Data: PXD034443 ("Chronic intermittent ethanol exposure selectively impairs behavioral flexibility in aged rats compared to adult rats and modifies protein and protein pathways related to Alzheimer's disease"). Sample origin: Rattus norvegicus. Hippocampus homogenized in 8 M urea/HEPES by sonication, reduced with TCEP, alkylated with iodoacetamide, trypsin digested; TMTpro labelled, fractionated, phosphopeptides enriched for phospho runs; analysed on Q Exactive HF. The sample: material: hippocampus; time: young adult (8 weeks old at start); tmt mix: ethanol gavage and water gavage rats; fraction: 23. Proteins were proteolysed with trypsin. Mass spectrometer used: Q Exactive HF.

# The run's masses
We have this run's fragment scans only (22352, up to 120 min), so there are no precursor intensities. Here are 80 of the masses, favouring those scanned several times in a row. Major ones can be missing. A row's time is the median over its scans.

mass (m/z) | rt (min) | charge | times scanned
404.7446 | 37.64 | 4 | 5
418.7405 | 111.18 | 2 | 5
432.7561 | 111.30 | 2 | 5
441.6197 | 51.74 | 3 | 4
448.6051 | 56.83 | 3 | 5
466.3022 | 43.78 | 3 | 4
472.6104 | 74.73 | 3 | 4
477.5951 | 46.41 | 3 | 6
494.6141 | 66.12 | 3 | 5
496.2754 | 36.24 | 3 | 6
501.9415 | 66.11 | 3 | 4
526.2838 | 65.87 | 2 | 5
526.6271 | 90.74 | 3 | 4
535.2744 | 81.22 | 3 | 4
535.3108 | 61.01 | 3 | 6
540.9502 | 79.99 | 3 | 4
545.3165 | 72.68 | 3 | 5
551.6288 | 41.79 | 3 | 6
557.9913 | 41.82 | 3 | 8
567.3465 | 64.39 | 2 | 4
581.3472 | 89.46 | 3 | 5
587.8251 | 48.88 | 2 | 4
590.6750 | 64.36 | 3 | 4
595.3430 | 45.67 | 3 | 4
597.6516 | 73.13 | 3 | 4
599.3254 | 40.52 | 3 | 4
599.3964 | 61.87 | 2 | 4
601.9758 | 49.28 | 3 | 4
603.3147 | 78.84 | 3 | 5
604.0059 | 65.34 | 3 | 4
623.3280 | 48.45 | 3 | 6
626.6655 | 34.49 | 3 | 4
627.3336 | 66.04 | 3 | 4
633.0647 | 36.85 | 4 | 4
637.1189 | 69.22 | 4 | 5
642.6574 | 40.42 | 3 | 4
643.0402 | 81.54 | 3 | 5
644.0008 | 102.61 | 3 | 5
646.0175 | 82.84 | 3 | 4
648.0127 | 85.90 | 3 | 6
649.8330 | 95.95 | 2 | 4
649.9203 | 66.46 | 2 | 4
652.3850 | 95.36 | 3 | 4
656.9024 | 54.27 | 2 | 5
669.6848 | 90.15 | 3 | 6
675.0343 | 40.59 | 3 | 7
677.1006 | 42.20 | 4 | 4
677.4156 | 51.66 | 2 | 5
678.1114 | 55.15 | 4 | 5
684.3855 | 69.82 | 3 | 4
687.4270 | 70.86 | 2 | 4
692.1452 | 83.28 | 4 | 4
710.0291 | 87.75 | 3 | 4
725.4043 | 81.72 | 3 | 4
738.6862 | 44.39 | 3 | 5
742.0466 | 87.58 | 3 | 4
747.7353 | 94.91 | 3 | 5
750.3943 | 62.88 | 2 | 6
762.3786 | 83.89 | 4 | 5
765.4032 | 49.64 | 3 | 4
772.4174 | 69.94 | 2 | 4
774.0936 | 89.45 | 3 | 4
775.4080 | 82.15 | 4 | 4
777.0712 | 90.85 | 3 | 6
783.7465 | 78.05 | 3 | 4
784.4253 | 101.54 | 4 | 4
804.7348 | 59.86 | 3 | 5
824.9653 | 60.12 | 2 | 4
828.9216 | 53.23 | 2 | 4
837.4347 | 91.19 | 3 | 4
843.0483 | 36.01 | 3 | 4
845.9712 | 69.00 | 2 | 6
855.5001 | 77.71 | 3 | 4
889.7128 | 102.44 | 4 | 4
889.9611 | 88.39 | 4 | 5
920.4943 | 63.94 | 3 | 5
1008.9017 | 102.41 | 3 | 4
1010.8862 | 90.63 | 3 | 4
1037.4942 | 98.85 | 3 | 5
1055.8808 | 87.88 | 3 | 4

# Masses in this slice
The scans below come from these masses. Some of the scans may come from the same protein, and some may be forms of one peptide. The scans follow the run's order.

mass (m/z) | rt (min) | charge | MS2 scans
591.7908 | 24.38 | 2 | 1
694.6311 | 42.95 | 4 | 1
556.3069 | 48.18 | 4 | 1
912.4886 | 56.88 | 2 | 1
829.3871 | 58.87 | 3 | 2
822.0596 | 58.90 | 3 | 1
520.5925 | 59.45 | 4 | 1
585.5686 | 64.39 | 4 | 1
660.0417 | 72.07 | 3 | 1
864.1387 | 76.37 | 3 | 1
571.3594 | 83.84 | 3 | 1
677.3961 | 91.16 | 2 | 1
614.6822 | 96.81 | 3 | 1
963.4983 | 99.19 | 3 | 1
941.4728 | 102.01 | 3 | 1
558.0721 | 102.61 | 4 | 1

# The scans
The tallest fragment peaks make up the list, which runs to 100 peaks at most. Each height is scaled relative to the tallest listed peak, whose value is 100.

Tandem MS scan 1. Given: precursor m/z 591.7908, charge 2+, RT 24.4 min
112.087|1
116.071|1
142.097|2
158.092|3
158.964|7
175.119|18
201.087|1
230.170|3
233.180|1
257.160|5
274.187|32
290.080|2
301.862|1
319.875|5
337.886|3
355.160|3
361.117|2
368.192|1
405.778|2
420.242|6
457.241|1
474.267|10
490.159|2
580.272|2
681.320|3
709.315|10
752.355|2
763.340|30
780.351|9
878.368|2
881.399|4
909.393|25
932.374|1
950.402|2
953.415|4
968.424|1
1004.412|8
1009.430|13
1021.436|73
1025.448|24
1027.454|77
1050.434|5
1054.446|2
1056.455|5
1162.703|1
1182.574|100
Explained peaks: y1 = 175.12 | y2 = 274.19 | y4 = 474.27 | y6 = 763.34 | b1 = 420.24 | b2 = 580.27 | b3 = 709.32 | b4 = 780.35 | b5 = 909.39 | y1-NH3 = 158.09 | y2-NH3 = 257.16 | y4-NH3 = 457.24 | a3 = 681.32 | a4 = 752.36 | a5 = 881.40 | precursor = 1182.57 | internal-C[Carbamidomethyl]EA = 361.12 | internal-C[Carbamidomethyl]EAE = 490.16 | Imm-R-NH3 = 112.09
Rank 1: [TMTpro]-DC[Carbamidomethyl]EAEVR [confident, 99%]
From: Protein phosphatase 2 scaffold subunit A alpha (Ppp2r1a, A0ABK0M661)

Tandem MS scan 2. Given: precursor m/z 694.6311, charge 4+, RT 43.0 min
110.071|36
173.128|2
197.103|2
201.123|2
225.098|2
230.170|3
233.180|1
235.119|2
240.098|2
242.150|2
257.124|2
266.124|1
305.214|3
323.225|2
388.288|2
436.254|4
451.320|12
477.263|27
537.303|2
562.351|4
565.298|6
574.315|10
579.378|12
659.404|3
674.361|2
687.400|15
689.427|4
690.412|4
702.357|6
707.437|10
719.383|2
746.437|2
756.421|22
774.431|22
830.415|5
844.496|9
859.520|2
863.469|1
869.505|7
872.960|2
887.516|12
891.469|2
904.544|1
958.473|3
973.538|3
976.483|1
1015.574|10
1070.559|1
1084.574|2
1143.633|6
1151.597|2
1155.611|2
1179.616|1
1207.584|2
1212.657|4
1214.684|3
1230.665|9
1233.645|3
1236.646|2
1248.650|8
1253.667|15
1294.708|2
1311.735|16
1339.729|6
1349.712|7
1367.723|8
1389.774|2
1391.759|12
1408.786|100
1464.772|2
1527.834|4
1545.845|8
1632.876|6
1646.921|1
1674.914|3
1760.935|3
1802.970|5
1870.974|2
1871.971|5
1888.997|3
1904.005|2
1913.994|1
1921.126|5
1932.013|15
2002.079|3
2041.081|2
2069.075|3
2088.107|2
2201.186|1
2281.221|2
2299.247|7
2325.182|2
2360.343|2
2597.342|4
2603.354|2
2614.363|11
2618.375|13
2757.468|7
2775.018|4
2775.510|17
Explained peaks: y1 = 451.32 | y2 = 579.38 | y3 = 707.44 | y4 = 844.50 | y5 = 973.54 | y7 = 1214.68 | y8 = 1311.74 | y9 = 1408.79 | y10 = 1545.85 | y11 = 1632.88 | y12 = 1760.94 | y13 = 1889.00 | y14 = 2002.08 | y17 = 2299.25 | b2 = 477.26 | b3 = 574.32 | b4 = 687.40 | b5 = 774.43 | b6 = 887.52 | b7 = 1015.57 | b8 = 1143.63 | b9 = 1230.67 | b10 = 1367.72 | b11 = 1464.77 | b13 = 1674.91 | b14 = 1802.97 | b15 = 1932.01 | b16 = 2069.08 | b18 = 2325.18 | y2-NH3 = 562.35 | y3-H2O = 689.43 | y3-NH3 = 690.41 | y6-NH3 = 1084.57 | y8-NH3 = 1294.71 | y9-NH3 = 1391.76 | y10-H2O = 1527.83 | y13-H2O = 1870.97 | y13-NH3 = 1871.97 | y17-H2O = 2281.22 | b5-H2O = 756.42 | b6-H2O = 869.51 | b9-H2O = 1212.66 | b10-H2O = 1349.71 | b15-H2O = 1913.99 | a4 = 659.40 | a5 = 746.44 | a6 = 859.52 | a10 = 1339.73 | a13 = 1646.92 | a16 = 2041.08 | precursor = 2775.51 | internal-LS-CO = 173.13 | internal-SH-CO = 197.10 | internal-LS = 201.12 | internal-SH = 225.10 | internal-HP = 235.12 | internal-LQ = 242.15 | internal-QQ = 257.12 | internal-HQ = 266.12 | internal-PPLQ = 436.25 | internal-PPLQE = 565.30 | internal-PPLQEH = 702.36 | Imm-H = 110.07 | cleaved tag = 305.21
Rank 1: [TMTpro]-GDPLSLQQSHPPLQEHQQK[TMTpro] [confident, 99%]
From: Family with sequence similarity 171, member A1 (Fam171a1, A0ABK0M7I5)

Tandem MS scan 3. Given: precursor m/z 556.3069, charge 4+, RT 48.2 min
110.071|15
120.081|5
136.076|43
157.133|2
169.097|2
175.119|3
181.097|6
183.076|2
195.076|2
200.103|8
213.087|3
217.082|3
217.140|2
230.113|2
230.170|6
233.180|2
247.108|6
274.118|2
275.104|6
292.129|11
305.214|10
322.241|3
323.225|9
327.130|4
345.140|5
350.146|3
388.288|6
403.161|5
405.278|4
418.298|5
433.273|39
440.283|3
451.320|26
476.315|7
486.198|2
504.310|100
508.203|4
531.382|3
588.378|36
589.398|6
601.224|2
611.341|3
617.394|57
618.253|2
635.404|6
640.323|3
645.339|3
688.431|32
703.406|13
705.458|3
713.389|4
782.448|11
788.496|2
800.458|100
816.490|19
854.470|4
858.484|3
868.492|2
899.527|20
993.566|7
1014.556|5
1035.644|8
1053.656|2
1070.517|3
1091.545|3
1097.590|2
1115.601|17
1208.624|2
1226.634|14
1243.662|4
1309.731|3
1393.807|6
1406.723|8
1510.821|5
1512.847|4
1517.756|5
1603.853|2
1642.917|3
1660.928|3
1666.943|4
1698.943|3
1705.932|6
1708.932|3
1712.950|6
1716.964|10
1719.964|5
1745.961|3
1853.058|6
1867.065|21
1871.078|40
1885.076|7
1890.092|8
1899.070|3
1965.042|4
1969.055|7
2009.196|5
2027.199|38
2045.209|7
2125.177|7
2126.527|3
Explained peaks: y1 = 451.32 | y2 = 588.38 | y3 = 703.41 | y4 = 800.46 | y5 = 899.53 | y6 = 1014.56 | y7 = 1115.60 | y8 = 1243.66 | y9 = 1406.72 | b1 = 433.27 | b2 = 504.31 | b3 = 617.39 | b4 = 688.43 | b5 = 816.49 | y4-H2O = 782.45 | y7-H2O = 1097.59 | y8-NH3 = 1226.63 | y10-NH3 = 1517.76 | a1 = 405.28 | a2 = 476.32 | a3 = 589.40 | a5 = 788.50 | internal-AQ = 200.10 | internal-PD = 213.09 | internal-TD = 217.08 | internal-QT = 230.11 | internal-QY = 292.13 | internal-QTD-H2O = 327.13 | internal-QTD = 345.14 | internal-PDH = 350.15 | internal-YQTD = 508.20 | Imm-H = 110.07 | Imm-Y = 136.08 | cleaved tag = 305.21
Rank 1: [TMTpro]-QALAQYQTDVPDHK[TMTpro] [confident, 99%]
From: a variant or close relative of Complement C3 (C3, P01026)

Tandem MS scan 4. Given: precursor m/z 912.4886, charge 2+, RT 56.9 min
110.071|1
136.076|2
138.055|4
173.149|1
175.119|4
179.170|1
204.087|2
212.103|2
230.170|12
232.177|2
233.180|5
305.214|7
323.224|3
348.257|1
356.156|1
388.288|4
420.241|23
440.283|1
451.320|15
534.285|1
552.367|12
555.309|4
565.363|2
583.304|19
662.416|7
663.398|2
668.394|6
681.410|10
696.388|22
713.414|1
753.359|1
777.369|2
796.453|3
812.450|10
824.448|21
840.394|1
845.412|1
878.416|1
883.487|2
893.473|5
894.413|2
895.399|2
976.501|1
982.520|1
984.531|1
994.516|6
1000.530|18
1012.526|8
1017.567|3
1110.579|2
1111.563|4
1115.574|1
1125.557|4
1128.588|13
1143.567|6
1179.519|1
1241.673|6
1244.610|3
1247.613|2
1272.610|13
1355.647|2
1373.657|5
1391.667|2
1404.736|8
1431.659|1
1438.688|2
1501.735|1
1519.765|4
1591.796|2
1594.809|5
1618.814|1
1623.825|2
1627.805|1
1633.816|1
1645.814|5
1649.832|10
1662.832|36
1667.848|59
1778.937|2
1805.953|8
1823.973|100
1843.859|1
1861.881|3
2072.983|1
Explained peaks: y1 = 451.32 | y2 = 552.37 | y3 = 681.41 | y4 = 812.45 | y6 = 1000.53 | y7 = 1128.59 | y8 = 1241.67 | y9 = 1404.74 | b1 = 420.24 | b2 = 583.30 | b3 = 696.39 | b4 = 824.45 | b6 = 1012.53 | b7 = 1143.57 | b8 = 1272.61 | b9 = 1373.66 | y3-H2O = 663.40 | y6-H2O = 982.52 | y7-H2O = 1110.58 | y7-NH3 = 1111.56 | b5-H2O = 893.47 | b6-H2O = 994.52 | b7-H2O = 1125.56 | b9-H2O = 1355.65 | a2 = 555.31 | a3 = 668.39 | a4 = 796.45 | a6 = 984.53 | a7 = 1115.57 | a8 = 1244.61 | precursor = 1823.97 | Imm-Y = 136.08 | cleaved tag = 305.21
Rank 1: [TMTpro]-DYIQSTMETK[TMTpro] [confident, 99%]
From: non-specific serine/threonine protein kinase (Tp53rka, A6JXF6)

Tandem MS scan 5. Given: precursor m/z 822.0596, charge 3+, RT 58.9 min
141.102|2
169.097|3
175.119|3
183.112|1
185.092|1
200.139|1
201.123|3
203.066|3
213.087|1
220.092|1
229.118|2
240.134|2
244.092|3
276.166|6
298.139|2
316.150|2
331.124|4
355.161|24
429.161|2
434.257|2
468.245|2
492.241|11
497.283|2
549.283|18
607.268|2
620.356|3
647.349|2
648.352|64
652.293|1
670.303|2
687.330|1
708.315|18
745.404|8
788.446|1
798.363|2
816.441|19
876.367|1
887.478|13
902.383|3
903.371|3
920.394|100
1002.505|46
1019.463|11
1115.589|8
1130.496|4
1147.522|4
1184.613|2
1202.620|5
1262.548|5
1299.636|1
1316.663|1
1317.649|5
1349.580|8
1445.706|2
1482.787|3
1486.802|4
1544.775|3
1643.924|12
Explained peaks: y1 = 175.12 | y2 = 276.17 | y4 = 492.24 | y5 = 607.27 | y6 = 708.32 | y8 = 920.39 | y9 = 1019.46 | y10 = 1147.52 | y11 = 1262.55 | y12 = 1349.58 | b1 = 434.26 | b2 = 549.28 | b3 = 648.35 | b4 = 745.40 | b5 = 816.44 | b6 = 887.48 | b7 = 1002.51 | b8 = 1115.59 | b9 = 1202.62 | b10 = 1317.65 | b11 = 1445.71 | b12 = 1544.78 | y8-H2O = 902.38 | y8-NH3 = 903.37 | y10-NH3 = 1130.50 | b9-H2O = 1184.61 | b10-H2O = 1299.64 | a3 = 620.36 | a5 = 788.45 | internal-PA-CO = 141.10 | internal-PA = 169.10 | internal-LS-H2O = 183.11 | internal-PD-CO = 185.09 | internal-LS = 201.12 | internal-SD = 203.07 | internal-PD = 213.09 | internal-DL = 229.12 | internal-PAA = 240.13 | internal-DQ = 244.09 | internal-DLS-H2O = 298.14 | internal-DLS = 316.15 | internal-SDQ = 331.12 | internal-PAAD = 355.16 | internal-PDTD = 429.16 | internal-PAADL = 468.25
Rank 1: [TMTpro]-EDVPAADLSDQVPDTDSETR [confident, 99%]
From: a variant or close relative of Complement C3 (C3, P01026)

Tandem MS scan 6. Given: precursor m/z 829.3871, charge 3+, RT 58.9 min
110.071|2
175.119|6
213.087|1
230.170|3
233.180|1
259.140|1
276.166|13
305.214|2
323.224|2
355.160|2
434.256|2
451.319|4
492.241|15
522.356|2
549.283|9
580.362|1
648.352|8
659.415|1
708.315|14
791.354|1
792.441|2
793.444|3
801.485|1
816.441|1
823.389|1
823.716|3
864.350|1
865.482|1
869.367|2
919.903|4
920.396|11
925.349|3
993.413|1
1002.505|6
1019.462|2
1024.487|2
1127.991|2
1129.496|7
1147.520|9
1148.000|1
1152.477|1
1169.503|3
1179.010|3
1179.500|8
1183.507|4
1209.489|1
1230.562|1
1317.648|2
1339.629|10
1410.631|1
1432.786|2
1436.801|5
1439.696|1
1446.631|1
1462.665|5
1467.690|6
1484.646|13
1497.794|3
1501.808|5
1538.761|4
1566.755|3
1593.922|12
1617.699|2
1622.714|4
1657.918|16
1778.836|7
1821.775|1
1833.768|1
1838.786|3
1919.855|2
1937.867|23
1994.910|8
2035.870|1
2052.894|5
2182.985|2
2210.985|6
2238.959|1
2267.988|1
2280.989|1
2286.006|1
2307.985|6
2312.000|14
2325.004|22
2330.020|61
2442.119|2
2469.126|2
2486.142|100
Relative to scan 5, the neutral mass is about 21.98 Da heavier. The peaks in common include that scan's b5, y1, y2, y4, y6, y8, y9 and y10. Moved by the same mass: that scan's b7 to 1024.49, b10 to 1339.63, b11 to 1467.69, b12 to 1566.76.
Explained peaks: y1 = 175.12 | y2 = 276.17 | y4 = 492.24 | y6 = 708.32 | y8 = 920.40 | y9 = 1019.46 | y10 = 1147.52 | y13 = 1462.67 | y17 = 1838.79 | y17++ = 919.90 | y18 = 1937.87 | y19 = 2052.89 | b1 = 434.26 | b2 = 549.28 | b3 = 648.35 | b5 = 816.44 | b7 = 1024.49 | b10 = 1339.63 | b11 = 1467.69 | b12 = 1566.76 | b14 = 1778.84 | b16 = 1994.91 | b18 = 2210.99 | y2-NH3 = 259.14 | y17-NH3 = 1821.78 | y18-H2O = 1919.86 | y19-NH3 = 2035.87 | a11 = 1439.70 | a12 = 1538.76 | a18 = 2182.99 | precursor-H2O+++ = 823.39 | precursor-NH3+++ = 823.72 | precursor = 2486.14 | cleaved tag = 305.21
Rank 1: [TMTpro]-EDVPAADLSDQVPDTDSETR and a sodium ion in place of a proton (+21.982 Da), position not fixed by the fragments [fairly confident, 90%]
From: a variant or close relative of Complement C3 (C3, P01026)

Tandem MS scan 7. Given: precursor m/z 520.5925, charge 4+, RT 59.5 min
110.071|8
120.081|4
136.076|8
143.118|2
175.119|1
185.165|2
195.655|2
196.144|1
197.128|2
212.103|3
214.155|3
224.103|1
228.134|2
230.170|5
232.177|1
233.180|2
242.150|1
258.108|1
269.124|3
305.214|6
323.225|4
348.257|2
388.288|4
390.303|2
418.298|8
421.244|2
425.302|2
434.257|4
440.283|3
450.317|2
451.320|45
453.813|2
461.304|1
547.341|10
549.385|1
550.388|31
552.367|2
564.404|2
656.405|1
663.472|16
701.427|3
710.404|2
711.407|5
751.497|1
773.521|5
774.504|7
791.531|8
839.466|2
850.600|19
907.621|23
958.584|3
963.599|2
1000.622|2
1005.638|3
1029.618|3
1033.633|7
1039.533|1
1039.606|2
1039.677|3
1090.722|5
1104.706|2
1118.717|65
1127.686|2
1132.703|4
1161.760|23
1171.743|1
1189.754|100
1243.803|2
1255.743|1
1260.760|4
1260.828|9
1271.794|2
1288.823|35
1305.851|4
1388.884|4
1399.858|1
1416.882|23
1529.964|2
Explained peaks: y1 = 451.32 | y2 = 550.39 | y3 = 663.47 | y4 = 791.53 | b1 = 418.30 | b2 = 850.60 | b3 = 907.62 | b5 = 1118.72 | b6 = 1189.75 | b7 = 1288.82 | b8 = 1416.88 | b9 = 1529.96 | y4-H2O = 773.52 | y4-NH3 = 774.50 | b6-H2O = 1171.74 | b7-NH3 = 1271.79 | b8-NH3 = 1399.86 | a1 = 390.30 | a5 = 1090.72 | a6 = 1161.76 | a7 = 1260.83 | a8 = 1388.88 | internal-PN = 212.10 | internal-QL-CO = 214.16 | internal-VQ = 228.13 | internal-QL = 242.15 | internal-GPN = 269.12 | internal-K[TMTpro]GPN = 701.43 | cleaved tag = 305.21
Rank 1: [TMTpro]-IK[TMTpro]GPNAVQLVK[TMTpro] [confident, 99%]
From: E3 ubiquitin-protein ligase HUWE1 (Huwe1, P51593)

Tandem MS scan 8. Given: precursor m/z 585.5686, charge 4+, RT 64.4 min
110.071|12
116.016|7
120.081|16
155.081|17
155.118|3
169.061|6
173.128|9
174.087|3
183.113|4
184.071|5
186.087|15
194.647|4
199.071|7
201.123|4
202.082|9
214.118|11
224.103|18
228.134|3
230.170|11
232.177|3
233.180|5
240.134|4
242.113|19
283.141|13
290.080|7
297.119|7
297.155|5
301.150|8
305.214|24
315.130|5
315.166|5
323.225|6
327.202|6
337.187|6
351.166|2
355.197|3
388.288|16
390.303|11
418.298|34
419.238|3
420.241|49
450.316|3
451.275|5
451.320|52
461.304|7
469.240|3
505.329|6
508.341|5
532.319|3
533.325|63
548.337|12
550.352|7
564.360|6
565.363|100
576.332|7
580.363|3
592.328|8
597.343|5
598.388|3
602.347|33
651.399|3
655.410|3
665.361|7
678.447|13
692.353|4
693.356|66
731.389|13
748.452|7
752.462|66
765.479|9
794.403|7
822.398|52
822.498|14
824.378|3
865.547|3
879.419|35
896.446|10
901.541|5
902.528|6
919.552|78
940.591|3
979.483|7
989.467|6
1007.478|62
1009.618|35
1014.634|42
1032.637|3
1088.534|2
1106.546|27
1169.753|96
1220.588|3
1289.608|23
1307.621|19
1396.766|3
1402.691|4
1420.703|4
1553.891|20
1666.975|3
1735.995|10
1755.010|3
Explained peaks: y1 = 451.32 | y2 = 565.36 | y3 = 678.45 | y4 = 765.48 | y5 = 822.50 | y6 = 919.55 | y7 = 1032.64 | b1 = 420.24 | b2 = 533.33 | b3 = 693.36 | b4 = 822.40 | b5 = 879.42 | b6 = 1007.48 | b7 = 1106.55 | b8 = 1220.59 | b9 = 1307.62 | b10 = 1420.70 | y2-NH3 = 548.34 | y4-NH3 = 748.45 | y6-H2O = 901.54 | y6-NH3 = 902.53 | y6-H2O++ = 451.28 | y7-H2O = 1014.63 | b6-H2O = 989.47 | b7-H2O = 1088.53 | b9-H2O = 1289.61 | b10-H2O = 1402.69 | a2 = 505.33 | a3 = 665.36 | a4 = 794.40 | a6 = 979.48 | internal-PG = 155.08 | internal-SL-CO = 173.13 | internal-NS-CO = 174.09 | internal-SL-H2O = 183.11 | internal-NS-H2O = 184.07 | internal-GQ = 186.09 | internal-SL = 201.12 | internal-NS = 202.08 | internal-VN = 214.12 | internal-PGS-H2O = 224.10 | internal-QV = 228.13 | internal-PGS = 242.11 | internal-VNS-H2O = 283.14 | internal-C[Carbamidomethyl]E = 290.08 | internal-EGQ-H2O = 297.12 | internal-NSL-H2O = 297.16 | internal-VNS = 301.15 | internal-EGQ = 315.13 | internal-NSL = 315.17 | internal-SLPG = 355.20 | internal-PGSIN = 469.24 | cleaved tag = 305.21
Rank 1: [TMTpro]-DIC[Carbamidomethyl]EGQVNSLPGSINK[TMTpro] [confident, 99%]
From: Complement C3 (C3, P01026)

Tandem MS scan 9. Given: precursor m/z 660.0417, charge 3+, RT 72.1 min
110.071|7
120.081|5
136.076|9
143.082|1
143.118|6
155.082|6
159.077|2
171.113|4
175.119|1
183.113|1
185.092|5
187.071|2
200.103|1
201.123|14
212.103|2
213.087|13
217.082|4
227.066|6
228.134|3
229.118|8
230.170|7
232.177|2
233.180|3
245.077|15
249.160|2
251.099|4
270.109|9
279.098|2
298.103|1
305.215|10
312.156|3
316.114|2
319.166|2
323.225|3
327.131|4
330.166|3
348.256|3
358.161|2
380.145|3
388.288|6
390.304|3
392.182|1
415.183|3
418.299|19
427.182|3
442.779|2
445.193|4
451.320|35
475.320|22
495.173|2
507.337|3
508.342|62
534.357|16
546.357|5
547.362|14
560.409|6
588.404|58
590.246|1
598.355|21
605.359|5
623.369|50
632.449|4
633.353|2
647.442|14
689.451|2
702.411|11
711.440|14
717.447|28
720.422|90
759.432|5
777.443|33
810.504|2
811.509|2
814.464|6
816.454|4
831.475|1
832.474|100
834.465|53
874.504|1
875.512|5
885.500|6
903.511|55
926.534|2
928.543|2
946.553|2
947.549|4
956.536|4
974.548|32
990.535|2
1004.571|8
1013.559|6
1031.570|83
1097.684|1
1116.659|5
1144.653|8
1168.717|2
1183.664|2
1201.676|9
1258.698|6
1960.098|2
Explained peaks: y1 = 451.32 | y2 = 508.34 | y3 = 623.37 | y4 = 720.42 | y5 = 777.44 | y6 = 834.47 | y7 = 947.55 | y8 = 1004.57 | b1 = 418.30 | b2 = 475.32 | b3 = 588.40 | b4 = 717.45 | b5 = 832.47 | b6 = 903.51 | b7 = 974.55 | b8 = 1031.57 | b9 = 1144.65 | b10 = 1201.68 | b11 = 1258.70 | y3-H2O = 605.36 | y4-H2O = 702.41 | y5-H2O = 759.43 | y6-H2O = 816.45 | b5-H2O = 814.46 | b6-H2O = 885.50 | b7-H2O = 956.54 | b8-H2O = 1013.56 | b10-H2O = 1183.66 | a1 = 390.30 | a3 = 560.41 | a4 = 689.45 | a6 = 875.51 | a7 = 946.55 | a9 = 1116.66 | internal-AA = 143.08 | internal-GI-CO = 143.12 | internal-GP = 155.08 | internal-DA-CO = 159.08 | internal-GI = 171.11 | internal-PD-CO = 185.09 | internal-DA = 187.07 | internal-AAG = 200.10 | internal-GGP = 212.10 | internal-PD = 213.09 | internal-ED-CO = 217.08 | internal-ED-H2O = 227.07 | internal-GLG = 228.13 | internal-ED = 245.08 | internal-GPD = 270.11 | internal-EDA-H2O = 298.10 | internal-EDA = 316.11 | internal-GGPD = 327.13 | internal-IED = 358.16 | internal-GIED = 415.18 | cleaved tag = 305.22
Rank 1: [TMTpro]-LGIEDAAGLGGPDGK[TMTpro] [confident, 99%]
From: Voltage-gated potassium channel KCNC2 (Kcnc2, P22462)

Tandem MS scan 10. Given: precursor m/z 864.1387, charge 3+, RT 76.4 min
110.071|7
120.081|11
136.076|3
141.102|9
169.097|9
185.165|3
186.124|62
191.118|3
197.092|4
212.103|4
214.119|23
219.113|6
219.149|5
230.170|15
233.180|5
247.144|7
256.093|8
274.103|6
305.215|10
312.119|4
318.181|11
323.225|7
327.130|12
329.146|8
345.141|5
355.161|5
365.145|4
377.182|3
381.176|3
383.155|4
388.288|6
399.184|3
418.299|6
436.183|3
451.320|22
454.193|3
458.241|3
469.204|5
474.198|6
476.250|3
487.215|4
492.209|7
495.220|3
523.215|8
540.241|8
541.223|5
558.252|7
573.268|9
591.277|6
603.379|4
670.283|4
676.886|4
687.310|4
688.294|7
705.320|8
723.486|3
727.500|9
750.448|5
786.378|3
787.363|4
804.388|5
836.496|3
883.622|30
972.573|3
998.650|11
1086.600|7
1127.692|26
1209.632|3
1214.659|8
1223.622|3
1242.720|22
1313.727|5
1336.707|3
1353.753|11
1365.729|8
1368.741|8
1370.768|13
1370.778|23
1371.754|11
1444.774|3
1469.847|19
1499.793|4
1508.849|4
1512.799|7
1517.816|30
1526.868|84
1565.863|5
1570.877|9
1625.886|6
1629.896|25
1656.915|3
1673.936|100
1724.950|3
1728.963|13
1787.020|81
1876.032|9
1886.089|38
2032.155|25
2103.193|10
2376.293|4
Explained peaks: y1 = 451.32 | y2 = 883.62 | y3 = 998.65 | y4 = 1127.69 | y5 = 1242.72 | y6 = 1370.78 | y7 = 1469.85 | y8 = 1526.87 | y9 = 1673.94 | y10 = 1787.02 | y11 = 1886.09 | b2 = 214.12 | b3 = 329.15 | b5 = 487.22 | b6 = 558.25 | b7 = 705.32 | b8 = 804.39 | y6-NH3 = 1353.75 | y6-H2O++ = 676.89 | y8-H2O = 1508.85 | y9-NH3 = 1656.92 | b2-NH3 = 197.09 | b3-NH3 = 312.12 | b5-H2O = 469.20 | b6-H2O = 540.24 | b6-NH3 = 541.22 | b7-H2O = 687.31 | b7-NH3 = 688.29 | b8-H2O = 786.38 | b8-NH3 = 787.36 | a2 = 186.12 | internal-AF-CO = 191.12 | internal-AF = 219.11 | internal-FV-CO = 219.15 | internal-FV = 247.14 | internal-DGT-H2O = 256.09 | internal-DGT = 274.10 | internal-AFV = 318.18 | internal-DGTA = 345.14 | internal-GTAF = 377.18 | Imm-F = 120.08 | cleaved tag = 305.22
Rank 1: NVDGTAFVIFGVQDEDK[TMTpro]K[TMTpro] [confident, 99%]
From: Complement C3 (C3, P01026)

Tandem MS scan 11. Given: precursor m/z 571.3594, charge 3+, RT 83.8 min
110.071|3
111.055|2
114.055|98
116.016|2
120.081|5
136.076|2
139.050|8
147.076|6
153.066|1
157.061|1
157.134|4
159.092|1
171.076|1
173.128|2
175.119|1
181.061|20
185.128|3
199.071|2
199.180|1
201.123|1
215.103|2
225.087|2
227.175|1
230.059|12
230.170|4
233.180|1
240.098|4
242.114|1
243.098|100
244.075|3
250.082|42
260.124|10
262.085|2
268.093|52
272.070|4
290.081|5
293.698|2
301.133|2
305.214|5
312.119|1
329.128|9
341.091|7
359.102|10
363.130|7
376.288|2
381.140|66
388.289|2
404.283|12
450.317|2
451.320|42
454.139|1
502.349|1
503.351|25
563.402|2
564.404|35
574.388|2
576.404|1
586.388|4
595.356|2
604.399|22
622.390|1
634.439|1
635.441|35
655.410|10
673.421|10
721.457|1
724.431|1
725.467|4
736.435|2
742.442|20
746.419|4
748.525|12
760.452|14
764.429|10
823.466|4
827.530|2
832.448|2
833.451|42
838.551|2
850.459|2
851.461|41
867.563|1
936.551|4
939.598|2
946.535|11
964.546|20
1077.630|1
Explained peaks: y1 = 451.32 | y2 = 564.40 | y3 = 635.44 | y4 = 748.53 | b1 = 404.28 | b2 = 503.35 | b3 = 604.40 | b4 = 764.43 | b5 = 851.46 | b6 = 964.55 | b7 = 1077.63 | b3-H2O = 586.39 | b4-H2O = 746.42 | b5-H2O = 833.45 | b6-H2O = 946.54 | a1 = 376.29 | a3 = 576.40 | a4 = 736.44 | a5 = 823.47 | a6 = 936.55 | cleaved tag = 305.21
Rank 1: [TMTpro]-VVTC[Carbamidomethyl]SLLALK[TMTpro] [confident, 99%]
From: E3 ubiquitin-protein ligase listerin (Ltn1, F1M9Q3)

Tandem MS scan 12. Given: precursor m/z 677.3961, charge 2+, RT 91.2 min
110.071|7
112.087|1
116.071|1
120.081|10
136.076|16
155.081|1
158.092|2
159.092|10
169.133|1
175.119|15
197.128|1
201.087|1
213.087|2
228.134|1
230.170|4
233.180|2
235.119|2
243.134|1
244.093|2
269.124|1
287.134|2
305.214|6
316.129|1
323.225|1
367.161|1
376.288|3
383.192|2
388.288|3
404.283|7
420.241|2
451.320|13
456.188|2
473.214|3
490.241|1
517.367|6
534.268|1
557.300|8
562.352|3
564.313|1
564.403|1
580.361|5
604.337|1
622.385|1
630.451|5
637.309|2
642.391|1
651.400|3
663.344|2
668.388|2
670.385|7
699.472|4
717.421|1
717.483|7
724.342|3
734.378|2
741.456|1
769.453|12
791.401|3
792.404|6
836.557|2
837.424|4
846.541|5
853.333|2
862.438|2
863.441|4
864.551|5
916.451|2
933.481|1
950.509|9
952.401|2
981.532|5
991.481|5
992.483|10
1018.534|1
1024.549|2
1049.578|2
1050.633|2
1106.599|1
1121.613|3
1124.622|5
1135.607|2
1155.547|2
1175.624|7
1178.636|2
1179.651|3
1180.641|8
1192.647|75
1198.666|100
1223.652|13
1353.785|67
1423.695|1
Explained peaks: y1 = 175.12 | y3 = 490.24 | y4 = 637.31 | y5 = 724.34 | y6 = 837.42 | y7 = 950.51 | b1 = 404.28 | b2 = 517.37 | b3 = 630.45 | b4 = 717.48 | b5 = 864.55 | b6 = 1050.63 | y1-NH3 = 158.09 | y2-NH3 = 287.13 | y3-NH3 = 473.21 | y7-NH3 = 933.48 | b4-H2O = 699.47 | b5-H2O = 846.54 | a1 = 376.29 | a5 = 836.56 | precursor-H2O++ = 668.39 | precursor = 1353.79 | Imm-R-NH3 = 112.09 | Imm-F = 120.08 | Imm-W = 159.09 | cleaved tag = 305.21
Rank 1: [TMTpro]-VLLSFWER [confident, 99%]
From: E3 ubiquitin-protein ligase listerin (Ltn1, F1M9Q3)

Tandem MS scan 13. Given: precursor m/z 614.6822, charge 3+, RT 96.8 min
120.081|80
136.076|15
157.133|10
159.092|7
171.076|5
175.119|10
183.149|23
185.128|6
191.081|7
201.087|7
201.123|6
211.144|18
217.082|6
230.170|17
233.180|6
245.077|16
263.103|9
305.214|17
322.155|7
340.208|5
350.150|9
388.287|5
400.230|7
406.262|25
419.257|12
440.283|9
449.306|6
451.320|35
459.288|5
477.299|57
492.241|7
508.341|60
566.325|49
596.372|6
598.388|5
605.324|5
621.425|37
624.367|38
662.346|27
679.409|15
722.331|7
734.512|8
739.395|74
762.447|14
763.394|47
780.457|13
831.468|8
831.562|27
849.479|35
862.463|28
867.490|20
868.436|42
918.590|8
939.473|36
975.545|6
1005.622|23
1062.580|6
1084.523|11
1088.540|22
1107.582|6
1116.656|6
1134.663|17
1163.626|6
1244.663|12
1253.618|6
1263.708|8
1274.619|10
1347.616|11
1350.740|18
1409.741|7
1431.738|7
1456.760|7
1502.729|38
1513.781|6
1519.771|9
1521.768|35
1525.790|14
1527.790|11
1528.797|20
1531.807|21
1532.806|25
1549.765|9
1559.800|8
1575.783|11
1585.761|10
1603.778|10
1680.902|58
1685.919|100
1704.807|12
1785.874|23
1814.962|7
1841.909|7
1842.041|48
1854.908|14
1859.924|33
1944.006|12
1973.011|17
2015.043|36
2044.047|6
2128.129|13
Explained peaks: y1 = 175.12 | y4 = 492.24 | y5 = 605.32 | y6 = 662.35 | y7 = 763.39 | y8 = 862.46 | y9 = 975.55 | y10 = 1062.58 | y11 = 1163.63 | b1 = 419.26 | b2 = 566.33 | b3 = 679.41 | b4 = 780.46 | b5 = 867.49 | b4-H2O = 762.45 | b5-H2O = 849.48 | Imm-F = 120.08 | cleaved tag = 305.21
Rank 1: [TMTpro]-NFLTSLVTGLSTER [confident, 99%]
From: E3 ubiquitin-protein ligase listerin (Ltn1, F1M9Q3)

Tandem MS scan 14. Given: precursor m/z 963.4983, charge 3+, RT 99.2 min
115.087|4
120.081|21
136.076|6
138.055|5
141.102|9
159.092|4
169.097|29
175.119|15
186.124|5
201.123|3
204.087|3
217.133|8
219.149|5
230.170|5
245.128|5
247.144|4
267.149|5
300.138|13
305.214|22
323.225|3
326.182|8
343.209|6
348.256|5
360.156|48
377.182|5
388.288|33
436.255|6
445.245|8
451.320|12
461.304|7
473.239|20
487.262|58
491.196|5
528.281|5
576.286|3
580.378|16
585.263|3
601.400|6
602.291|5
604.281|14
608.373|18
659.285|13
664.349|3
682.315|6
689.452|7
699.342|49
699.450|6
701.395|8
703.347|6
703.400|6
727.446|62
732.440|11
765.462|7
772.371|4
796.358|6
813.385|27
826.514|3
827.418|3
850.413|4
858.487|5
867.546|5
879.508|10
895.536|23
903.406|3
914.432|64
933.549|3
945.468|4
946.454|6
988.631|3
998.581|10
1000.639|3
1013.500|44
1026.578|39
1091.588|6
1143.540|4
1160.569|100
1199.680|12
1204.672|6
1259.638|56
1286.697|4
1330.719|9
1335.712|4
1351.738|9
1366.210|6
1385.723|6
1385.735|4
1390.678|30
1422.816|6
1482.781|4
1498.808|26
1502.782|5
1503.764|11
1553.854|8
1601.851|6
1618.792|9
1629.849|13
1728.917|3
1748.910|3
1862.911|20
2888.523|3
Explained peaks: y1 = 175.12 | y3 = 343.21 | y5 = 487.26 | y6 = 602.29 | y7 = 699.34 | y8 = 813.39 | y9 = 914.43 | y10 = 1013.50 | y11 = 1160.57 | y12 = 1259.64 | y13 = 1390.68 | y14 = 1503.76 | y15 = 1618.79 | y17 = 1862.91 | b3 = 727.45 | b5 = 895.54 | b6 = 1026.58 | b9 = 1385.72 | b10 = 1498.81 | b11 = 1629.85 | b12 = 1728.92 | y3-NH3 = 326.18 | y6-NH3 = 585.26 | y7-NH3 = 682.32 | y8-NH3 = 796.36 | y11-NH3 = 1143.54 | a2 = 267.15 | a3 = 699.45 | a5 = 867.55 | a6 = 998.58 | a11 = 1601.85 | internal-PA-CO = 141.10 | internal-PA = 169.10 | internal-VT = 201.12 | internal-PF-CO = 217.13 | internal-VF-CO = 219.15 | internal-PF = 245.13 | internal-VF = 247.14 | internal-PAM = 300.14 | internal-PFD = 360.16 | internal-PFDL = 473.24 | internal-MPFD = 491.20 | internal-FK[TMTpro] = 580.38 | internal-K[TMTpro]PA = 601.40 | internal-PFDLM = 604.28 | internal-PAMPFD = 659.29 | internal-PFDLMV = 703.35 | internal-K[TMTpro]PAM = 732.44 | Imm-F = 120.08 | cleaved tag = 305.21
Rank 1: FFK[TMTpro]PAMPFDLMVFVTNPDGSPAR [fairly confident, 95%]
From: Complement C3 (C3, P01026)

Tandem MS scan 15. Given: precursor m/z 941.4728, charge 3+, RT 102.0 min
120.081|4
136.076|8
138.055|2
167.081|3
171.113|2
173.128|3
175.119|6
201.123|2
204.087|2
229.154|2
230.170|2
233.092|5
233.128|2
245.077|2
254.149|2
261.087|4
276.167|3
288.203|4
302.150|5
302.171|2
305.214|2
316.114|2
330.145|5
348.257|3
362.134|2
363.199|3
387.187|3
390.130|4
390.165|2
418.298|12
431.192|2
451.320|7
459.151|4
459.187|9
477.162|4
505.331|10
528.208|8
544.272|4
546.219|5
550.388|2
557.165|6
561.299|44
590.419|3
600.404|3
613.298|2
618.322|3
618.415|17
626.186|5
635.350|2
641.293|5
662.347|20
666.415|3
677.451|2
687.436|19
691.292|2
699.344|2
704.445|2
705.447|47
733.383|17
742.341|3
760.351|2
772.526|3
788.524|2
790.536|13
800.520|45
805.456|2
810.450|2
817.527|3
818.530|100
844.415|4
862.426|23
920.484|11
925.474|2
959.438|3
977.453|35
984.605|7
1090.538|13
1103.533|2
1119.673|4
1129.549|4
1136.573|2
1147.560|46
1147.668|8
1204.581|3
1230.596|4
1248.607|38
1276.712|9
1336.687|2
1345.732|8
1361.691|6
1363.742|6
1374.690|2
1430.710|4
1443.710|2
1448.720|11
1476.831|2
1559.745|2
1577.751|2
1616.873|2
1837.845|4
Explained peaks: y1 = 175.12 | y2 = 288.20 | y6 = 810.45 | y7 = 925.47 | b3 = 635.35 | b5 = 805.46 | b6 = 920.48 | y9-CH4SO = 1136.57 | y11-CH4SO = 1336.69 | Imm-F = 120.08 | Imm-Y = 136.08 | cleaved tag = 305.21
Rank 1: [TMTpro]-GIC[Carbamidomethyl]VADPYEITVM[Oxidation]QDFFIDLR [fairly confident, 85%]
From: Complement C3 (C3, P01026)

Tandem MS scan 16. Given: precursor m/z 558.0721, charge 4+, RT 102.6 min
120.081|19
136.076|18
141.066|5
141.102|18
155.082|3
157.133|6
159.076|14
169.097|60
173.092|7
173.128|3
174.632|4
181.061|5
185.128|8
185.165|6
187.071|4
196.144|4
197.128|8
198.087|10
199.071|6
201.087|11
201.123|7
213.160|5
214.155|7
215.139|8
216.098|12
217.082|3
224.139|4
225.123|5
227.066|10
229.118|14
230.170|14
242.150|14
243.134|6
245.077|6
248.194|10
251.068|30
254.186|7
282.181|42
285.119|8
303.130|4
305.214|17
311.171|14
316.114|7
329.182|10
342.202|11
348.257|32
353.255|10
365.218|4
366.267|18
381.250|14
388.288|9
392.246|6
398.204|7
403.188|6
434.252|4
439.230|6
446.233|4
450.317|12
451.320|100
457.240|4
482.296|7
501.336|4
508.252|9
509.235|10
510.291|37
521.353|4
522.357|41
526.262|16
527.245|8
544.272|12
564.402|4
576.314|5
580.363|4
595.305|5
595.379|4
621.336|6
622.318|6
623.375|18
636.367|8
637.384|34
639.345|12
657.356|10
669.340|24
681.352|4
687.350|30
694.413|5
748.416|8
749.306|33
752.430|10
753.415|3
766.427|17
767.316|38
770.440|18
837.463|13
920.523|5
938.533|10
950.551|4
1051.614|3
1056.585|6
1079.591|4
Explained peaks: y1 = 451.32 | y2 = 522.36 | y3 = 637.38 | y4 = 766.43 | y5 = 837.46 | y6 = 950.55 | y7 = 1079.59 | b2 = 242.15 | b3 = 329.18 | b4 = 457.24 | b5 = 544.27 | b6 = 657.36 | b7 = 770.44 | b9 = 938.53 | b10 = 1051.61 | y4-H2O = 748.42 | b2-H2O = 224.14 | b2-NH3 = 225.12 | b3-H2O = 311.17 | b4-H2O = 439.23 | b5-H2O = 526.26 | b5-NH3 = 527.25 | b6-H2O = 639.35 | b7-H2O = 752.43 | b7-NH3 = 753.42 | b9-H2O = 920.52 | a2 = 214.16 | internal-LPA = 282.18 | internal-SQS-H2O = 285.12 | internal-SQS = 303.13 | internal-AED = 316.11 | internal-IVE = 342.20 | internal-PAIV = 381.25 | internal-PAIVE = 510.29 | internal-PAIVEL = 623.38 | cleaved tag = 305.21
Rank 1: QLSQSLLPAIVELAEDAK[TMTpro] [confident, 99%]
From: Protein phosphatase 2 scaffold subunit A alpha (Ppp2r1a, A0ABK0M661)

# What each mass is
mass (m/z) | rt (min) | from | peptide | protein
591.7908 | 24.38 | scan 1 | [TMTpro]-DC[Carbamidomethyl]EAEVR | Ppp2r1a
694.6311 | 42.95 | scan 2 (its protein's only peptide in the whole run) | [TMTpro]-GDPLSLQQSHPPLQEHQQK[TMTpro] | Fam171a1 (rests on one peptide)
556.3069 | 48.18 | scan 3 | [TMTpro]-QALAQYQTDVPDHK[TMTpro] | a variant or close relative of C3
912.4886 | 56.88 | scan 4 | [TMTpro]-DYIQSTMETK[TMTpro] | Tp53rka
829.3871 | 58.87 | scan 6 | [TMTpro]-EDVPAADLSDQVPDTDSETR and a sodium ion in place of a proton (+21.982 Da), position not fixed by the fragments | a variant or close relative of C3
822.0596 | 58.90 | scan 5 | [TMTpro]-EDVPAADLSDQVPDTDSETR | a variant or close relative of C3
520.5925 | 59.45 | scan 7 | [TMTpro]-IK[TMTpro]GPNAVQLVK[TMTpro] | Huwe1
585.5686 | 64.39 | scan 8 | [TMTpro]-DIC[Carbamidomethyl]EGQVNSLPGSINK[TMTpro] | C3
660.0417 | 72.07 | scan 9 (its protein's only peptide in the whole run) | [TMTpro]-LGIEDAAGLGGPDGK[TMTpro] | Kcnc2 (rests on one peptide)
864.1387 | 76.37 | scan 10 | NVDGTAFVIFGVQDEDK[TMTpro]K[TMTpro] | C3
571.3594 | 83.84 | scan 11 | [TMTpro]-VVTC[Carbamidomethyl]SLLALK[TMTpro] | Ltn1
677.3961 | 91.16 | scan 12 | [TMTpro]-VLLSFWER | Ltn1
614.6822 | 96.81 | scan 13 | [TMTpro]-NFLTSLVTGLSTER | Ltn1
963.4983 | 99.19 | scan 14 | FFK[TMTpro]PAMPFDLMVFVTNPDGSPAR | C3
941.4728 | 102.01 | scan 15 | [TMTpro]-GIC[Carbamidomethyl]VADPYEITVM[Oxidation]QDFFIDLR | C3
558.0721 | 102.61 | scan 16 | QLSQSLLPAIVELAEDAK[TMTpro] | Ppp2r1a

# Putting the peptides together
- Scans 1 and 16: 2 peptides of Protein phosphatase 2 scaffold subunit A alpha (Ppp2r1a, A0ABK0M661). These scans cover residues 293-299 and 399-416 of its 593 residues.
- Scans 3, 5, 6, 8, 10, 14 and 15: 6 peptides of Complement C3 (C3, P01026) or of its close relatives.
- Scans 11, 12 and 13: 3 peptides of E3 ubiquitin-protein ligase listerin (Ltn1, F1M9Q3). These scans cover residues 255-264, 415-428 and 517-524 of its 1798 residues.